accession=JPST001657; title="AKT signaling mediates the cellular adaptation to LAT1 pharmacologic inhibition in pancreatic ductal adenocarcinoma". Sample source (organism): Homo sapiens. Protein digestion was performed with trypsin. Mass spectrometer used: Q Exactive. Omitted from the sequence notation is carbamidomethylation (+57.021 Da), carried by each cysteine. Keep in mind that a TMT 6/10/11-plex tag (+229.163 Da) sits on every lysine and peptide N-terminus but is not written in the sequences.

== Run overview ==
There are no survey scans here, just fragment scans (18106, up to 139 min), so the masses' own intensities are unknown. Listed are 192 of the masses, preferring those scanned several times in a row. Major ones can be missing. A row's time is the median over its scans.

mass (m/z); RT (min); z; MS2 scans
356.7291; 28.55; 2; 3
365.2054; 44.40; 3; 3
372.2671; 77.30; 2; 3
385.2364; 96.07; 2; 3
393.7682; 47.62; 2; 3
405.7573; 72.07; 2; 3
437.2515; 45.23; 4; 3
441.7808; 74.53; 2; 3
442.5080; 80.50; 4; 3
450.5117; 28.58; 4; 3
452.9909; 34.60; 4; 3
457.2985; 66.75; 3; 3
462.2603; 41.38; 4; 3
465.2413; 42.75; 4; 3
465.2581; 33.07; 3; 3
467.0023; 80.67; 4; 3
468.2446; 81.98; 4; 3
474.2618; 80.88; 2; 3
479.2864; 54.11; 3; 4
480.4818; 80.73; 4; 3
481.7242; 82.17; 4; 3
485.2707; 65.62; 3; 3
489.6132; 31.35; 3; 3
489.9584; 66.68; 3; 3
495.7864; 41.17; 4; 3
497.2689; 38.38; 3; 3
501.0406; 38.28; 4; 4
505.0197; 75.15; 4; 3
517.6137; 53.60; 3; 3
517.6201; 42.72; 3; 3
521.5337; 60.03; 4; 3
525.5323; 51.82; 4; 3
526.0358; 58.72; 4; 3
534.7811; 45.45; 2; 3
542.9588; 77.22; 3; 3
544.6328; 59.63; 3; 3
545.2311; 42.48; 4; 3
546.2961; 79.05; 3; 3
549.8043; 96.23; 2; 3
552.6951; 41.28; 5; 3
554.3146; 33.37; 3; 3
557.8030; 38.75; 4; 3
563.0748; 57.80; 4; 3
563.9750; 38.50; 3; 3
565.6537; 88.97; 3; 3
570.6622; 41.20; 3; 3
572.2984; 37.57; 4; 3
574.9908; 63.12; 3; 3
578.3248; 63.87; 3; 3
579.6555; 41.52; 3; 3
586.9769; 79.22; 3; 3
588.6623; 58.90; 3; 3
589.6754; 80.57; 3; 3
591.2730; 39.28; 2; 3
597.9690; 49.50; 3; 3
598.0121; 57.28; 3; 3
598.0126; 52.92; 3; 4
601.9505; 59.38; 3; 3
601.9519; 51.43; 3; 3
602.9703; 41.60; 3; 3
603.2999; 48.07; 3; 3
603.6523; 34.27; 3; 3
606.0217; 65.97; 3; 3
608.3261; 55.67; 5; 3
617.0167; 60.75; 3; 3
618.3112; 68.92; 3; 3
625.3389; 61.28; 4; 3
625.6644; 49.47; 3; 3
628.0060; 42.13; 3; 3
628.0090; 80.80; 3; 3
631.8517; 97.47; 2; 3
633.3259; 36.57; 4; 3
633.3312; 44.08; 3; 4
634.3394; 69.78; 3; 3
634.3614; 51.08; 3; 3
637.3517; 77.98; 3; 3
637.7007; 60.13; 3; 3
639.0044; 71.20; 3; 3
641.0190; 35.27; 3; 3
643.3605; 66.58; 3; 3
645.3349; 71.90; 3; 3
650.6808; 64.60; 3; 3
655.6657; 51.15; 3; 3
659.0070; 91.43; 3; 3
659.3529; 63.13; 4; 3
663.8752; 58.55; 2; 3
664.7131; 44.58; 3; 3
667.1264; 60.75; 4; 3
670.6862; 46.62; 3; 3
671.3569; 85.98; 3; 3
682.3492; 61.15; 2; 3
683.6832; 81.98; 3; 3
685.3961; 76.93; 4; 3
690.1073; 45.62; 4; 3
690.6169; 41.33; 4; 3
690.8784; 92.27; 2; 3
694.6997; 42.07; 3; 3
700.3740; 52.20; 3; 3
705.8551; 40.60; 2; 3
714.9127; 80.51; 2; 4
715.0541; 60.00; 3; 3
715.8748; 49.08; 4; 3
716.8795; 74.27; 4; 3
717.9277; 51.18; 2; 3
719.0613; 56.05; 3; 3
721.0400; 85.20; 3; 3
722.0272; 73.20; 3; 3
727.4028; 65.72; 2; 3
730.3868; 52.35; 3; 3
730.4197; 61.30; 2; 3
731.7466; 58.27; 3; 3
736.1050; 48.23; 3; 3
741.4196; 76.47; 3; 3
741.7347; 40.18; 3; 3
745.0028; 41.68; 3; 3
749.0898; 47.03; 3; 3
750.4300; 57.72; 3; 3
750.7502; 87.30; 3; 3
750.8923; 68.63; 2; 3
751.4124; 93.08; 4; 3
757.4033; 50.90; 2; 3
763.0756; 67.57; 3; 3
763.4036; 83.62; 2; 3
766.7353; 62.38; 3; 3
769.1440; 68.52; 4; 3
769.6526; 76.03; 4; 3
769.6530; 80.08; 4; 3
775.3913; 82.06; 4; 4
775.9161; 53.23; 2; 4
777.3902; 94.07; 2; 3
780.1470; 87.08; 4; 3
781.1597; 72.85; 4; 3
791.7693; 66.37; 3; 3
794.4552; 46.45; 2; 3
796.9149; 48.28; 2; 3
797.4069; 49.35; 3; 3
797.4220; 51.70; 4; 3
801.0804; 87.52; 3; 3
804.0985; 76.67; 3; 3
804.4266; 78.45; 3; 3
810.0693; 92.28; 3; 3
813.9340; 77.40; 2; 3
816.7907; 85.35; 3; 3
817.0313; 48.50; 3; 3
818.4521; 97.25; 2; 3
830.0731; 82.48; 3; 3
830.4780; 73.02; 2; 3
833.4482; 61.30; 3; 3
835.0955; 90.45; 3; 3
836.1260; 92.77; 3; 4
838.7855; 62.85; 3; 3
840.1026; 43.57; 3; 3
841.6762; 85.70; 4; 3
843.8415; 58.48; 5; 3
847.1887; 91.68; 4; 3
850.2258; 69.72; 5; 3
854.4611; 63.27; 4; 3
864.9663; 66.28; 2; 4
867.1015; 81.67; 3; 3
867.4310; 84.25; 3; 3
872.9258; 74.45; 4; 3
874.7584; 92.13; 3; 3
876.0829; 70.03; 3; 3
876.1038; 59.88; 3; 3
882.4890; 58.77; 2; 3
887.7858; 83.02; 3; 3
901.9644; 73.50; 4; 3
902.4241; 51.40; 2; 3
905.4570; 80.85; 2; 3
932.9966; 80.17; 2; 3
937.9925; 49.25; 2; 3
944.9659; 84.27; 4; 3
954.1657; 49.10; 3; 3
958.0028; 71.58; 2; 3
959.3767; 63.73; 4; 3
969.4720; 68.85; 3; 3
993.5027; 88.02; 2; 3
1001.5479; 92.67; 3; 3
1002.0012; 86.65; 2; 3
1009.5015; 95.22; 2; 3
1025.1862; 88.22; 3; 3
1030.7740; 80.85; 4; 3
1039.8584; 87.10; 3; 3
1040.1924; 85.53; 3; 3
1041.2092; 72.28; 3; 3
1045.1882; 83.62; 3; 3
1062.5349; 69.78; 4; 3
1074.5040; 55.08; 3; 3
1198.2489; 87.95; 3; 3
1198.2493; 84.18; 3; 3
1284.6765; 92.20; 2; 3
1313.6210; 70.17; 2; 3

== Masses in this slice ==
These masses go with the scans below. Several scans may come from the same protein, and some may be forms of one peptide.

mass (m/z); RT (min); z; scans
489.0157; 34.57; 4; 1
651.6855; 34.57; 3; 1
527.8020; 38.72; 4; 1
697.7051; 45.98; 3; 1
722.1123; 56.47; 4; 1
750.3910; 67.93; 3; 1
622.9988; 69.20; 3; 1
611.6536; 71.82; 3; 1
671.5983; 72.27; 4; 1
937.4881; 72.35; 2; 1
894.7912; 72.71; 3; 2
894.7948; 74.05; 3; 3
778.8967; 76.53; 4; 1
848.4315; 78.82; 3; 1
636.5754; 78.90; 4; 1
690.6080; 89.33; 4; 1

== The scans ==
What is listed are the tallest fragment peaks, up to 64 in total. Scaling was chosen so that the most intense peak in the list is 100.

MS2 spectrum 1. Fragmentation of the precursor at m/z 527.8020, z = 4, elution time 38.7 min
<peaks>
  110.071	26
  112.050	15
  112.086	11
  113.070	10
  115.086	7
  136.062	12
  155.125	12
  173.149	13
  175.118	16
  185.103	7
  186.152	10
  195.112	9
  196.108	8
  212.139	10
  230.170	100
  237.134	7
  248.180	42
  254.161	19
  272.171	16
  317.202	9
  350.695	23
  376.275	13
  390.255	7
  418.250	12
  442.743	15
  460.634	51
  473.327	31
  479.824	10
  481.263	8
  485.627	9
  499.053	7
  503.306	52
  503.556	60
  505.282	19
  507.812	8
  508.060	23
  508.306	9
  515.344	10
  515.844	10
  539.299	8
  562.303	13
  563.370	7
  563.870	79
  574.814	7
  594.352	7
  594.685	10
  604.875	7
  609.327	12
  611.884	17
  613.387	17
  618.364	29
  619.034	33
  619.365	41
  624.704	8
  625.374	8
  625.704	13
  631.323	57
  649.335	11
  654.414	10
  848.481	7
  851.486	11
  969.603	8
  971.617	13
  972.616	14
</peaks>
Candidates:
- STSGS[Phospho]PRPAGAKPK (prob. 99%)
Fragment ions: Imm-R-NH3 112.086 | cleaved tag 230.170 | b1 317.202 | y1 376.275 | a2 390.255 | b2 418.250 | b7-H3PO4++ 442.743 | y9+++ 460.634 | y2 473.327 | y5++ 479.824 | precursor-H3PO4++++ 503.306 | precursor-H3PO4++++ iso1 503.556 | b3 505.282 | y6++ 515.344 | y6++ iso1 515.844 | b4 562.303 | y7++ 563.870 | b5-H3PO4 631.323 | internal PAGAK 654.414

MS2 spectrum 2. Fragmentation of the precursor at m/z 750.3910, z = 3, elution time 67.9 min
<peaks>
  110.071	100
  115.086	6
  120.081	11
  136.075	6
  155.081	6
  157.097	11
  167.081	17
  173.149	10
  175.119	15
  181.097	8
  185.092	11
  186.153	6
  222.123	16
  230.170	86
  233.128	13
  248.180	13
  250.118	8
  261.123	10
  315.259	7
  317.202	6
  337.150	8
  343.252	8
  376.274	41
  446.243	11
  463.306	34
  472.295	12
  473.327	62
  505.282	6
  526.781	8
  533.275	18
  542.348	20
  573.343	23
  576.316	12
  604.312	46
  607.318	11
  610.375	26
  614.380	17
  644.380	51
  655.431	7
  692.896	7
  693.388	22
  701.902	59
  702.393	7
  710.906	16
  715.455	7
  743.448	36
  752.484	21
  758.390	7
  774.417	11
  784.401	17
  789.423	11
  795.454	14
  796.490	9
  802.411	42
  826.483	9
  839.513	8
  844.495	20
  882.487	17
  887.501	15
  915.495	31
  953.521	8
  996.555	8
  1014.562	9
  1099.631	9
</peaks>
Candidates:
- SESAPTLHPYSPLS[Phospho]PK (prob. 95%)
Fragment ions: Imm-H 110.071 | Imm-Y 136.075 | cleaved tag 230.170 | b1 317.202 | y1 376.274 | b2 446.243 | y2 473.327 | a3 505.282 | b8++ 526.781 | b3 533.275 | y3-H3PO4 542.348 | a4 576.316 | b4 604.312 | y4-H3PO4 655.431 | y5-H3PO4 752.484 | a6 774.417 | b6-H2O 784.401 | b6 802.411 | y6-H3PO4 839.513 | a7 887.501 | b7 915.495 | y8-H3PO4 1099.631

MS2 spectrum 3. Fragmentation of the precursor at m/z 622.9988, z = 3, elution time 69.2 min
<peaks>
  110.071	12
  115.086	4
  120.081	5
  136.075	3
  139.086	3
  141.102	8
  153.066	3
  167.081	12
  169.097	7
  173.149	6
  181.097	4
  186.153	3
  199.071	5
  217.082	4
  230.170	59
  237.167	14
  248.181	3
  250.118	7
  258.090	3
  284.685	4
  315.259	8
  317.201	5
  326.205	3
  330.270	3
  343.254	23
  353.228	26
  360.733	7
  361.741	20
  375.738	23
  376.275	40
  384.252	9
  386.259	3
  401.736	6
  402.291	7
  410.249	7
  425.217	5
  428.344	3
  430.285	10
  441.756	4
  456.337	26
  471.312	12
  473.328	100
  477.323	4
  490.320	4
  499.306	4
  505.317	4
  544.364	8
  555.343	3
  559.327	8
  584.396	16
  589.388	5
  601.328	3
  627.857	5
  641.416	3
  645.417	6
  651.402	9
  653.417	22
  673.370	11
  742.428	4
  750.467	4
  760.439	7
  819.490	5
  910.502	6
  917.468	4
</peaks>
Candidates:
- LLQS[Phospho]PCVDTAPK (prob. 99%)
Fragment ions: internal AP-CO 141.102 | internal AP 169.097 | internal DT-H2O 199.071 | internal DT 217.082 | cleaved tag 230.170 | y2++ 237.167 | internal PC 258.090 | a1 315.259 | b1 343.254 | y1 376.275 | a2 428.344 | b2 456.337 | y2 473.328 | y3 544.364 | b3 584.396 | y4 645.417 | b4-H3PO4 653.417 | y5-H2O 742.428 | b5-H3PO4 750.467 | y5 760.439 | b6-H3PO4 910.502

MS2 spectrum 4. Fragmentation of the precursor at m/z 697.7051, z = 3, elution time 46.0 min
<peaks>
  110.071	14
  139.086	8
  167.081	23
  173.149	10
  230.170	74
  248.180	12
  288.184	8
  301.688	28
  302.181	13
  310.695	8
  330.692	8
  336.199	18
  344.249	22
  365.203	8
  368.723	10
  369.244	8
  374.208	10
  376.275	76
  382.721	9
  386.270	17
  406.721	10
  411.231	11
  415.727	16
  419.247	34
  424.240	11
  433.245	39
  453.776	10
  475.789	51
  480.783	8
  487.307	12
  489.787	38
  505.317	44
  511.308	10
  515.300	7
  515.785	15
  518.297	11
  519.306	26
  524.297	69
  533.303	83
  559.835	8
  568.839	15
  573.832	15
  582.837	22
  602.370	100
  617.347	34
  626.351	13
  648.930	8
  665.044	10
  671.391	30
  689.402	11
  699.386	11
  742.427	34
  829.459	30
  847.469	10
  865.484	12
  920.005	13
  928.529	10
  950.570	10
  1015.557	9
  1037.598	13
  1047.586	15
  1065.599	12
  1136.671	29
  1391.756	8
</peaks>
Candidates:
- RPHGSTLSVSAS[Phospho]PEK (prob. 90%)
- RPHGSTLSVS[Phospho]ASPEK (prob. 10%)
The doubt is over which residue is modified.
Fragment ions for the leading candidate: Imm-H 110.071 | cleaved tag 230.170 | y3++ 301.688 | b3-NH3++ 302.181 | b3++ 310.695 | b4-NH3++ 330.692 | y4-H3PO4++ 336.199 | b5-NH3++ 374.208 | y1 376.275 | b5++ 382.721 | b1 386.270 | b6-H2O++ 424.240 | b6++ 433.245 | b7-H2O++ 480.783 | y2-H2O 487.307 | b7++ 489.787 | y2 505.317 | b8-H2O++ 524.297 | b8++ 533.303 | b9-H2O++ 573.832 | b9++ 582.837 | y3 602.370 | b10-H2O++ 617.347 | b10++ 626.351 | precursor-H3PO4+++ 665.044 | y4-H3PO4 671.391 | y5-H3PO4 742.427 | y6-H3PO4 829.459 | b6-H2O 847.469 | b6 865.484 | y7-H3PO4 928.529 | y8-H3PO4 1015.557 | a8 1037.598 | b8-H2O 1047.586 | b8 1065.599 | b12-H3PO4 1391.756

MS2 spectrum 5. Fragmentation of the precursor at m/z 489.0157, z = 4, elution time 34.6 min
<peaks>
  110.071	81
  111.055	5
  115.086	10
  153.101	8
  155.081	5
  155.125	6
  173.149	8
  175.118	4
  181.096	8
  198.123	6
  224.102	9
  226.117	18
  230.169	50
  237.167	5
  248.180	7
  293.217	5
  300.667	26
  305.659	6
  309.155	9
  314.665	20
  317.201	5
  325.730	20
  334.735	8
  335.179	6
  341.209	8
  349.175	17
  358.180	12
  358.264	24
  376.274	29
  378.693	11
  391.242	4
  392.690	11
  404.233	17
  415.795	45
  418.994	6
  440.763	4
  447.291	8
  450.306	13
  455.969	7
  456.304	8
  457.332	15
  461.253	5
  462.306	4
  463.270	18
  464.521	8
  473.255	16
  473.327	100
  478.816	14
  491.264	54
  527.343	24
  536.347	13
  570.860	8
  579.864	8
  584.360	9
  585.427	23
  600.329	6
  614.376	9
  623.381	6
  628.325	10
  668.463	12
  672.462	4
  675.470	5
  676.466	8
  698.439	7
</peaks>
Candidates:
- SSSHSSPGS[Phospho]PKK (prob. 75%)
- SSSHSS[Phospho]PGSPKK (prob. 15%)
- SSSHS[Phospho]SPGSPKK (prob. 5%)
The doubt is over which residue is modified.
Fragment ions for the leading candidate: Imm-H 110.071 | internal PG 155.081 | cleaved tag 230.169 | b4-H2O++ 305.659 | b4++ 314.665 | b1 317.201 | b5-H2O++ 349.175 | b5++ 358.180 | y1-H2O 358.264 | y1 376.274 | b6-H2O++ 392.690 | b2 404.233 | y3++ 415.795 | y4-H3PO4++ 450.306 | a3 463.270 | precursor-H3PO4++++ 464.521 | b3-H2O 473.255 | y5-H3PO4++ 478.816 | b3 491.264 | y6-H3PO4++ 527.343 | y7-H3PO4++ 570.860 | a4 600.329 | y8-H3PO4++ 614.376 | b4 628.325

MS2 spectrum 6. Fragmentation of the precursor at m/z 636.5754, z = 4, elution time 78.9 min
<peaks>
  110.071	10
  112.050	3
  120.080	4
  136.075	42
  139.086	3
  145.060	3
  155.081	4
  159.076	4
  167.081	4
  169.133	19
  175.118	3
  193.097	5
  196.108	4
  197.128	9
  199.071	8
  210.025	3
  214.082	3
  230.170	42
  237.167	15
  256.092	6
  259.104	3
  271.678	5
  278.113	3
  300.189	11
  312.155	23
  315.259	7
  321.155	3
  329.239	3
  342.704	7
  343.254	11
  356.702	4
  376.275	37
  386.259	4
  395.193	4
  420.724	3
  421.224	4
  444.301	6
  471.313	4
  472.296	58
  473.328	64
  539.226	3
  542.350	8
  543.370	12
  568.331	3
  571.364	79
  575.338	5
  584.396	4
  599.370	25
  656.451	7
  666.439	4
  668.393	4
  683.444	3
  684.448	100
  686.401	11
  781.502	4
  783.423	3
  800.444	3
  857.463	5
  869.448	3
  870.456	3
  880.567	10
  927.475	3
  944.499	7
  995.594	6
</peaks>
Candidates:
- IEVLPVDTGAGGYSGNSGS[Phospho]PK (prob. 99%)
Fragment ions: Imm-Y 136.075 | internal SG 145.060 | internal TG 159.076 | internal PV-CO 169.133 | internal PV 197.128 | cleaved tag 230.170 | y2++ 237.167 | internal SGN 259.104 | y3-H3PO4++ 271.678 | internal GGY 278.113 | y4-H3PO4++ 300.189 | y3-NH3++ 312.155 | a1 315.259 | b1 343.254 | y1 376.275 | a2 444.301 | b2 472.296 | y2 473.328 | y3-H3PO4 542.350 | a3 543.370 | b3 571.364 | y4-H3PO4 599.370 | a4 656.451 | b4-H2O 666.439 | b4 684.448 | y5-H3PO4 686.401 | b5 781.502 | y6-H3PO4 800.444 | y7-H3PO4 857.463 | b6 880.567 | y8-H3PO4 944.499 | b7 995.594

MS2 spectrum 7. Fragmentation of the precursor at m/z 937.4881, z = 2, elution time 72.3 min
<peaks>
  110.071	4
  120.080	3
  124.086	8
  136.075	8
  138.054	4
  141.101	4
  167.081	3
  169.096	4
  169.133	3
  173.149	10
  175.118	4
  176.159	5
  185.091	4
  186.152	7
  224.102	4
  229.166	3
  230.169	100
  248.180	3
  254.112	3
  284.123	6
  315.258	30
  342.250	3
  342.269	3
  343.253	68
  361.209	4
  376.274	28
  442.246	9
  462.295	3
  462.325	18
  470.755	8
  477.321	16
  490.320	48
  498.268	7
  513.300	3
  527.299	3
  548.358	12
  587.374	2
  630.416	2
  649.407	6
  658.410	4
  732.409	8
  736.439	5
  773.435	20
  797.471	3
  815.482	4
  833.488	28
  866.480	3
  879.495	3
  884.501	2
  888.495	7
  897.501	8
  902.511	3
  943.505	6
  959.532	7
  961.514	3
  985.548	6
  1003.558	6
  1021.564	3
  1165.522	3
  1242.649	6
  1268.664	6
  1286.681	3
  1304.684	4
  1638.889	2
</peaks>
Candidates:
- LFPADTS[Phospho]PSTATK (prob. 85%)
- LFPADT[Phospho]SPSTATK (prob. 10%)
The doubt is over which residue is modified.
Fragment ions for the leading candidate: Imm-F 120.080 | internal PA-CO 141.101 | internal PS-H2O 167.081 | internal PA 169.096 | internal PS 185.091 | cleaved tag 230.169 | internal PAD 284.123 | a1 315.258 | b1 343.253 | y1 376.274 | a2 462.325 | y2 477.321 | b2 490.320 | y3 548.358 | b3 587.374 | a4 630.416 | y4 649.407 | b4 658.410 | y5 736.439 | b5 773.435 | y6-H2O 815.482 | y6 833.488 | precursor-H3PO4++ 888.495 | y7-H3PO4 902.511 | b7-H3PO4 943.505 | y8-H3PO4 1003.558 | y11-H3PO4 1286.681

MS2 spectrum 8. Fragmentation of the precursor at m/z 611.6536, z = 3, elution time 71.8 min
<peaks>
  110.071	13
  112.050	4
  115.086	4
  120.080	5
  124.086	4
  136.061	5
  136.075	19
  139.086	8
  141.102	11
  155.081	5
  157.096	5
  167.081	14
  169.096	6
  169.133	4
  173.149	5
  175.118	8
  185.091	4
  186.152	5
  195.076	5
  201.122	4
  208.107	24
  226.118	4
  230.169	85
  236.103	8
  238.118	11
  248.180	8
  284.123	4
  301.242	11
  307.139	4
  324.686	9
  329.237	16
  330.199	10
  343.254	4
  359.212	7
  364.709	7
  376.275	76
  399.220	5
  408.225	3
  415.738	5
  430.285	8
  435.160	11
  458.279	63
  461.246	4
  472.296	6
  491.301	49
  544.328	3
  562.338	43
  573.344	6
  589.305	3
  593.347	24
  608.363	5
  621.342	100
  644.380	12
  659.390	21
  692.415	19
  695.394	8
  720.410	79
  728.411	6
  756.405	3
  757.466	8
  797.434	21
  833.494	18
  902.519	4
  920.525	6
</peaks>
Candidates:
- VEYVLSSS[Phospho]PADK (prob. 95%)
Fragment ions: Imm-Y 136.075 | internal PA-CO 141.102 | internal PA 169.096 | internal LS 201.122 | cleaved tag 230.169 | internal PAD 284.123 | a1 301.242 | b1 329.237 | y4++ 330.199 | y5-H3PO4++ 364.709 | y1 376.275 | y6-H3PO4++ 408.225 | a2 430.285 | b2 458.279 | y2 491.301 | y3-H2O 544.328 | y3 562.338 | a3 593.347 | b3 621.342 | y4 659.390 | a4 692.415 | b4 720.410 | y5-H3PO4 728.411 | b5 833.494 | b6-H2O 902.519 | b6 920.525

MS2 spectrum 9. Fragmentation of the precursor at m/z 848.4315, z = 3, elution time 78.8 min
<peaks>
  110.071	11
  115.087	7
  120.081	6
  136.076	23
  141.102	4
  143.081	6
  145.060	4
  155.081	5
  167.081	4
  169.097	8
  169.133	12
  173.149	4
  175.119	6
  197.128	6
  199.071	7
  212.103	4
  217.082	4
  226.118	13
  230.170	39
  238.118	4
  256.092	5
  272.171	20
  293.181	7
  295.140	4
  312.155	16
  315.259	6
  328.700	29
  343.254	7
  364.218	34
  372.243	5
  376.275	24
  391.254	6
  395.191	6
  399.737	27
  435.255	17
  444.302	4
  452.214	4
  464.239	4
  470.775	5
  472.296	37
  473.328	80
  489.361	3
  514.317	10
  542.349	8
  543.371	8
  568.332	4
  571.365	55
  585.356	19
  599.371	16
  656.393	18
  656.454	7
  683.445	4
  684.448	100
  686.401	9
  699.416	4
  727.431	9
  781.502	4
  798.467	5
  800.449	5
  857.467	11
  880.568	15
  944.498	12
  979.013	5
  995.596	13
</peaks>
The same neutral mass as scan 6, in a different charge state and at about the same time. The peaks in common include that scan's b2, b3, b4, b5, b6, b7, y1 and y2.
Candidates:
- IEVLPVDTGAGGYSGNSGS[Phospho]PK (prob. 99%)
Fragment ions: Imm-Y 136.076 | internal SG 145.060 | internal PV-CO 169.133 | internal PV 197.128 | internal DT-H2O 199.071 | internal DT 217.082 | cleaved tag 230.170 | y3-NH3++ 312.155 | a1 315.259 | b1 343.254 | y1 376.275 | a2 444.302 | b2 472.296 | y2 473.328 | y3-H3PO4 542.349 | a3 543.371 | b3 571.365 | y4-H3PO4 599.371 | a4 656.454 | b4 684.448 | y5-H3PO4 686.401 | b5 781.502 | y6-H3PO4 800.449 | y7-H3PO4 857.467 | b6 880.568 | y8-H3PO4 944.498 | b7 995.596

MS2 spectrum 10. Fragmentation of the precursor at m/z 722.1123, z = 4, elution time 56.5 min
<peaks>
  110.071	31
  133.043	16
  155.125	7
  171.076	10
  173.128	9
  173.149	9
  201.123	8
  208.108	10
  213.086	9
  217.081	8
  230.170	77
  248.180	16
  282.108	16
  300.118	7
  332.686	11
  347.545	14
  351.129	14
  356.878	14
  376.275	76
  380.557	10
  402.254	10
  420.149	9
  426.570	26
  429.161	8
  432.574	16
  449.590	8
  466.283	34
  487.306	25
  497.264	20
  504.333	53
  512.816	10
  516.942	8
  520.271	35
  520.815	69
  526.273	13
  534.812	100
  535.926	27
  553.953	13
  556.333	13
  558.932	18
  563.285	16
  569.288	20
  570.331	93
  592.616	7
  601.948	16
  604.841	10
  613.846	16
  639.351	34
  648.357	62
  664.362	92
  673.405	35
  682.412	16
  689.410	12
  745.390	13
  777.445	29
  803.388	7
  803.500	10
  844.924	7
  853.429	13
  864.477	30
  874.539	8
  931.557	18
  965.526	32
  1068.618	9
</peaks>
Candidates:
- KSEAGHASS[Phospho]PDSEVTSLCQK (prob. 80%)
- KSEAGHAS[Phospho]SPDSEVTSLCQK (prob. 15%)
The doubt is over which residue is modified.
Fragment ions for the leading candidate: Imm-H 110.071 | Imm-C(cam) 133.043 | internal VT-CO 173.128 | internal VT 201.123 | internal PD 213.086 | internal SE 217.081 | cleaved tag 230.170 | internal PDS-H2O 282.108 | internal PDS 300.118 | y3++ 332.686 | b6+++ 356.878 | y1 376.275 | b7+++ 380.557 | b3++ 402.254 | internal PDSE 429.161 | b5++ 466.283 | y2-NH3 487.306 | y2 504.333 | b6++ 534.812 | b11+++ 535.926 | b7++ 570.331 | b8-H2O++ 604.841 | b8++ 613.846 | b9-H3PO4++ 648.357 | y3 664.362 | y4 777.445 | b11++ 803.388 | b3 803.500 | y5 864.477 | b4 874.539 | b5 931.557 | y6 965.526 | b6 1068.618

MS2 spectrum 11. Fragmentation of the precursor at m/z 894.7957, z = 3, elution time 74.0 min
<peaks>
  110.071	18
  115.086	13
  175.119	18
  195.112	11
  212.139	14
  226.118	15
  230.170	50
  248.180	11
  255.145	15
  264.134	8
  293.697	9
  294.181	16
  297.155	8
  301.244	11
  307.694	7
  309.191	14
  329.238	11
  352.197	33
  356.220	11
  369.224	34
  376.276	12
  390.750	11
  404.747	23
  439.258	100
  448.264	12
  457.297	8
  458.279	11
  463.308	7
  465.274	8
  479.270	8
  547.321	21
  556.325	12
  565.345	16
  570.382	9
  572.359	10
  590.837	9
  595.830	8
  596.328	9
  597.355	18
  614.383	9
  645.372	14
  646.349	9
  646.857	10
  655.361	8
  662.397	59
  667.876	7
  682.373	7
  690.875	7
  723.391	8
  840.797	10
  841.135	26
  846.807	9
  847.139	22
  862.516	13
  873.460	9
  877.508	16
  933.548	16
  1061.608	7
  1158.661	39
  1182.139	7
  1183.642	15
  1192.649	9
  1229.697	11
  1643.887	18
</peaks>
Candidates:
- VERPPS[Phospho]PFSM[Oxidation]APQASLPPVPPR (prob. 90%)
- VERPPSPFS[Phospho]M[Oxidation]APQASLPPVPPR (prob. 5%)
The doubt is over which residue is modified.
Fragment ions for the leading candidate: y1 175.119 | internal PP 195.112 | internal PQ 226.118 | cleaved tag 230.170 | y2-NH3 255.145 | internal PPV 294.181 | internal APQ 297.155 | a1 301.244 | b3++ 307.694 | b1 329.238 | y3-NH3 352.197 | b4++ 356.220 | y3 369.224 | b5++ 404.747 | b6-H3PO4++ 439.258 | b2 458.279 | y5 565.345 | b3-NH3 597.355 | b3 614.383 | y6-NH3 645.372 | y6 662.397 | y8 862.516 | precursor-CH4SO+++ 873.460 | b6-H3PO4 877.508 | y9 933.548 | y10 1061.608 | y11 1158.661 | y12 1229.697 | y16-CH4SO 1643.887

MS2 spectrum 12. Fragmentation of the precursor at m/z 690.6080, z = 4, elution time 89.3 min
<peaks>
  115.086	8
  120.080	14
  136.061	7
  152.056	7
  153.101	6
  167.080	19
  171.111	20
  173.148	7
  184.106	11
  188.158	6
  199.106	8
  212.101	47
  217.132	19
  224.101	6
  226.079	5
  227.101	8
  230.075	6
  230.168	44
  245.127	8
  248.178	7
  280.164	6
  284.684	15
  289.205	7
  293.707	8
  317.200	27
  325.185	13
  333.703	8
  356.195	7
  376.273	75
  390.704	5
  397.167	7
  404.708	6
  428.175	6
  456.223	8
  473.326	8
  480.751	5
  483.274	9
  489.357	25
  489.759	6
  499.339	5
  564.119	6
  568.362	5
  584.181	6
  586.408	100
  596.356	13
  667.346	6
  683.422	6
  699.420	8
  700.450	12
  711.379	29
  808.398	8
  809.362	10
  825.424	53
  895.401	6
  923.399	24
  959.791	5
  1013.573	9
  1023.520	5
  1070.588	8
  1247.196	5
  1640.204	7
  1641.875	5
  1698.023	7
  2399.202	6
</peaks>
Candidates:
- SPS[Phospho]LDNPTPFPNLGPSENPLK (prob. 90%)
- S[Phospho]PSLDNPTPFPNLGPSENPLK (prob. 10%)
The doubt is over which residue is modified.
Fragment ions for the leading candidate: Imm-F 120.080 | internal LG 171.111 | internal NP-CO 184.106 | internal PT 199.106 | internal NP 212.101 | internal PF-CO 217.132 | internal DN 230.075 | cleaved tag 230.168 | internal PF 245.127 | a1 289.205 | y3++ 293.707 | b1 317.200 | internal PNL 325.185 | y1 376.273 | internal DNPT 428.175 | internal PFPN 456.223 | b3-H3PO4 483.274 | y2 489.357 | y3 586.408 | b4-H3PO4 596.356 | y4-NH3 683.422 | y4 700.450 | b5-H3PO4 711.379 | b5 809.362 | b6-H3PO4 825.424 | a6 895.401 | b6 923.399 | y7 1013.573 | b8-H3PO4 1023.520 | y8 1070.588

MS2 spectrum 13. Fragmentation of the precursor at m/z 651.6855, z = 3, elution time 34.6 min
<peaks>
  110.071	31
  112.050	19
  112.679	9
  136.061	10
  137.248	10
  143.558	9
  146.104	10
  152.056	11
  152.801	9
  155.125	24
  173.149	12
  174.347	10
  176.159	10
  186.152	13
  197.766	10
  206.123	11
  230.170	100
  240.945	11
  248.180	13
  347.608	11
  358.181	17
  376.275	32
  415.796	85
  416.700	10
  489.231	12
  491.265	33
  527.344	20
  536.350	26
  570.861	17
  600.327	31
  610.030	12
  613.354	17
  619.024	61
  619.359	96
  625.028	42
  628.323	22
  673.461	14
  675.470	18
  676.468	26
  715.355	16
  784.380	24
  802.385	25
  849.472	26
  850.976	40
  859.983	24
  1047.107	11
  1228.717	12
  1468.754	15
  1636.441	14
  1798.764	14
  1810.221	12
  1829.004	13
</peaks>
Candidates:
- SSSHSSPGS[Phospho]PKK (prob. 90%)
- SSSHSS[Phospho]PGSPKK (prob. 10%)
The doubt is over which residue is modified.
Fragment ions for the leading candidate: Imm-H 110.071 | cleaved tag 230.170 | b5++ 358.181 | y1 376.275 | y3++ 415.796 | b3 491.265 | y6-H3PO4++ 527.344 | y7-H3PO4++ 570.861 | a4 600.327 | precursor-H3PO4+++ 619.024 | precursor-H3PO4+++ iso1 619.359 | b4 628.323 | b5 715.355 | b6-H2O 784.380 | b6 802.385

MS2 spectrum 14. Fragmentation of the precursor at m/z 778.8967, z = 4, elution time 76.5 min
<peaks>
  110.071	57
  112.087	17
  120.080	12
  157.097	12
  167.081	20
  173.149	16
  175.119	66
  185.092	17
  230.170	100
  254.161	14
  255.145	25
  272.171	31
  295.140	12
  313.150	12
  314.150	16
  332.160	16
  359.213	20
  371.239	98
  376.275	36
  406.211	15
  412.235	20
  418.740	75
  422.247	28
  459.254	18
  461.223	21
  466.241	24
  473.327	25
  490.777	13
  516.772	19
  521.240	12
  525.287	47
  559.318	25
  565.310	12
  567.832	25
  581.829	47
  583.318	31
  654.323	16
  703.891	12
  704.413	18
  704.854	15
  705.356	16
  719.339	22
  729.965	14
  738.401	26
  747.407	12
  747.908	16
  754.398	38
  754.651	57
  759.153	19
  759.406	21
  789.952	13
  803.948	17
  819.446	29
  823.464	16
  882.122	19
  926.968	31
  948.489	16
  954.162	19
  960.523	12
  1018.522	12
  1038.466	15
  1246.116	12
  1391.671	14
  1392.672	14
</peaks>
Candidates:
- ELTNRHS[Phospho]LPFSLPSQMEPRPDVPR (prob. 95%)
Fragment ions: Imm-H 110.071 | Imm-R-NH3 112.087 | Imm-F 120.080 | internal PS-CO 157.097 | internal PS-H2O 167.081 | y1 175.119 | internal PS 185.092 | cleaved tag 230.170 | y2-H2O 254.161 | y2-NH3 255.145 | y2 272.171 | internal PSQ-H2O 295.140 | internal PSQ 313.150 | internal PFS-H2O 314.150 | internal PFS 332.160 | b1 359.213 | y3 371.239 | y7++ 418.740 | b5++ 422.247 | internal PRPD 466.241 | b6++ 490.777 | b7-H3PO4++ 525.287 | y5-H2O 565.310 | b8-H3PO4++ 581.829 | y5 583.318 | b10-H3PO4++ 703.891 | y12++ 704.854 | y12++ iso1 705.356 | b11-H3PO4++ 747.407 | b11-H3PO4++ iso1 747.908 | precursor-H3PO4++++ 754.398 | precursor-H3PO4++++ iso1 754.651 | b12-H3PO4++ 803.948 | y7-NH3 819.446 | y16++ 926.968 | y8-NH3 948.489 | y12-NH3 1391.671 | y12-NH3 iso1 1392.672

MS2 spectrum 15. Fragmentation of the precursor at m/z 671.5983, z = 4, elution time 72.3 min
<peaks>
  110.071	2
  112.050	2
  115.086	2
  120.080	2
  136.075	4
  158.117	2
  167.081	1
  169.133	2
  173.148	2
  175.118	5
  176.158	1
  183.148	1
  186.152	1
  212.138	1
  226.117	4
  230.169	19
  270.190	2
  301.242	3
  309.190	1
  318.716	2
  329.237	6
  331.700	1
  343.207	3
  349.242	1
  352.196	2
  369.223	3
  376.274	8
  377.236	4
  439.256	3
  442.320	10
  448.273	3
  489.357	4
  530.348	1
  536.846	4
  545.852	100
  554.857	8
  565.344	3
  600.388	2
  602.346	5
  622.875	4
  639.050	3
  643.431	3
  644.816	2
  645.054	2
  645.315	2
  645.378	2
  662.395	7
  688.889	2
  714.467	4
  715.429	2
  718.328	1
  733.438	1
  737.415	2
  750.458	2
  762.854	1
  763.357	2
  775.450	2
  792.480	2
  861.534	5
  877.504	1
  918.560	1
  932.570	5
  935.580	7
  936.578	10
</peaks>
Candidates:
- VERPPS[Phospho]PFSM[Oxidation]APQASLPPVPPR with an M+1 precursor (prob. 75%)
Fragment ions: Imm-F 120.080 | y1 175.118 | cleaved tag 230.169 | a1 301.242 | b1 329.237 | y6++ 331.700 | y3-NH3 352.196 | y3 369.223 | b6-H3PO4++ 439.256 | y5 565.344 | b9-H2O++ 644.816 | b9-H2O++ iso1 645.315 | y6 662.395 | b10-H2O++ 718.328 | b11++ 762.854 | b11++ iso1 763.357 | b6-H3PO4 877.504

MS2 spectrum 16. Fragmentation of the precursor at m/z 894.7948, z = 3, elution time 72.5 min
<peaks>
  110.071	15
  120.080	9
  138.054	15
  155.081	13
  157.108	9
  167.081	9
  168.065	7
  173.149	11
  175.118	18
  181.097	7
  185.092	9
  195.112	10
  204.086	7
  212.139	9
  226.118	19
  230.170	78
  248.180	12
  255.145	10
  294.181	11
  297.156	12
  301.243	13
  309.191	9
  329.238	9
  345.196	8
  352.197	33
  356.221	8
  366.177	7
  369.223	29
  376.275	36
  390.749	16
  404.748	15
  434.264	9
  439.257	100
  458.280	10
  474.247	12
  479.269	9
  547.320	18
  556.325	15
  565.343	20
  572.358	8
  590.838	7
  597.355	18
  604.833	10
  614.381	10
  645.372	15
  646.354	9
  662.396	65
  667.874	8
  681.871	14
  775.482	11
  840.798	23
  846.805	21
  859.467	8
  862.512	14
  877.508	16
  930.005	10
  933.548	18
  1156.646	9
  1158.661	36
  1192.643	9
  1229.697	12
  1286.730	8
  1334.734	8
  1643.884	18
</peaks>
Same precursor as scan 11, but 2 min earlier. Recurring here: that scan's y1, y3, y5, y6, y8, y9, y11 and y12.
Candidates:
- VERPPS[Phospho]PFSM[Oxidation]APQASLPPVPPR (prob. 99%)
Fragment ions: Imm-F 120.080 | y1-H2O 157.108 | y1 175.118 | internal PP 195.112 | internal PQ 226.118 | cleaved tag 230.170 | y2-NH3 255.145 | internal PPV 294.181 | internal APQ 297.156 | a1 301.243 | b1 329.238 | y3-NH3 352.197 | b4++ 356.221 | y3 369.223 | b5++ 404.748 | b6-H3PO4++ 439.257 | b2 458.280 | y5 565.343 | b3-NH3 597.355 | b9-H3PO4++ 604.833 | b3 614.381 | y6-NH3 645.372 | y6 662.396 | y7 775.482 | y8 862.512 | b6-H3PO4 877.508 | y9 933.548 | y11 1158.661 | y12 1229.697 | y16-CH4SO 1643.884

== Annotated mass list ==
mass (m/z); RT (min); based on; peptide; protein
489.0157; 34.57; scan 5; SSSHSSPGS[Phospho]PKK (site uncertain); ZCCHC8
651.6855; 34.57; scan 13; SSSHSSPGS[Phospho]PKK (site uncertain); ZCCHC8
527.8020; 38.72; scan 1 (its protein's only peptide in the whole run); STSGS[Phospho]PRPAGAKPK; SAP130 (rests on one peptide)
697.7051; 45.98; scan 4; RPHGSTLSVSAS[Phospho]PEK (site uncertain); USP6NL
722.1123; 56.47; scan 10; KSEAGHASS[Phospho]PDSEVTSLCQK (site uncertain); ZCCHC8
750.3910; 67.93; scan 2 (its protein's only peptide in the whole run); SESAPTLHPYSPLS[Phospho]PK; PPP1R13L (rests on one peptide)
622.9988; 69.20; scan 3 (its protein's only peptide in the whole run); LLQS[Phospho]PCVDTAPK; SLC38A7 (rests on one peptide)
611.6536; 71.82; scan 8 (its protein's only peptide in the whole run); VEYVLSSS[Phospho]PADK; PUM2 (rests on one peptide)
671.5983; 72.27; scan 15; VERPPS[Phospho]PFSM[Oxidation]APQASLPPVPPR with an M+1 precursor (uncertain); CBL, if the peptide is right
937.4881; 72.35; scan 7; LFPADTS[Phospho]PSTATK (site uncertain); ZCCHC8
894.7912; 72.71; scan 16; VERPPS[Phospho]PFSM[Oxidation]APQASLPPVPPR; CBL
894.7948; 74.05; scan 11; VERPPS[Phospho]PFSM[Oxidation]APQASLPPVPPR (site uncertain); CBL
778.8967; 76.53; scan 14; ELTNRHS[Phospho]LPFSLPSQMEPRPDVPR; CBL
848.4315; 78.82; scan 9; IEVLPVDTGAGGYSGNSGS[Phospho]PK; USP6NL
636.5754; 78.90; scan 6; IEVLPVDTGAGGYSGNSGS[Phospho]PK; USP6NL
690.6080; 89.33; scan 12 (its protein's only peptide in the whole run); SPS[Phospho]LDNPTPFPNLGPSENPLK (site uncertain); IRF3 (rests on one peptide)

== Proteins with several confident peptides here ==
- Scans 4, 6 and 9: 2 peptides of USP6 N-terminal-like protein (USP6NL, Q92738). These scans cover residues 669-683 and 698-718 of its 828 residues.
- Scans 5, 7, 10 and 13: 3 peptides of Zinc finger CCHC domain-containing protein 8 (ZCCHC8, Q6NZY4). These scans cover residues 419-430, 590-609 and 643-655 of its 707 residues.
- Scans 11, 14 and 16: 2 peptides of E3 ubiquitin-protein ligase CBL (CBL, P22681). These scans cover residues 478-499 and 613-636 of its 906 residues. Scan 15 may belong here too.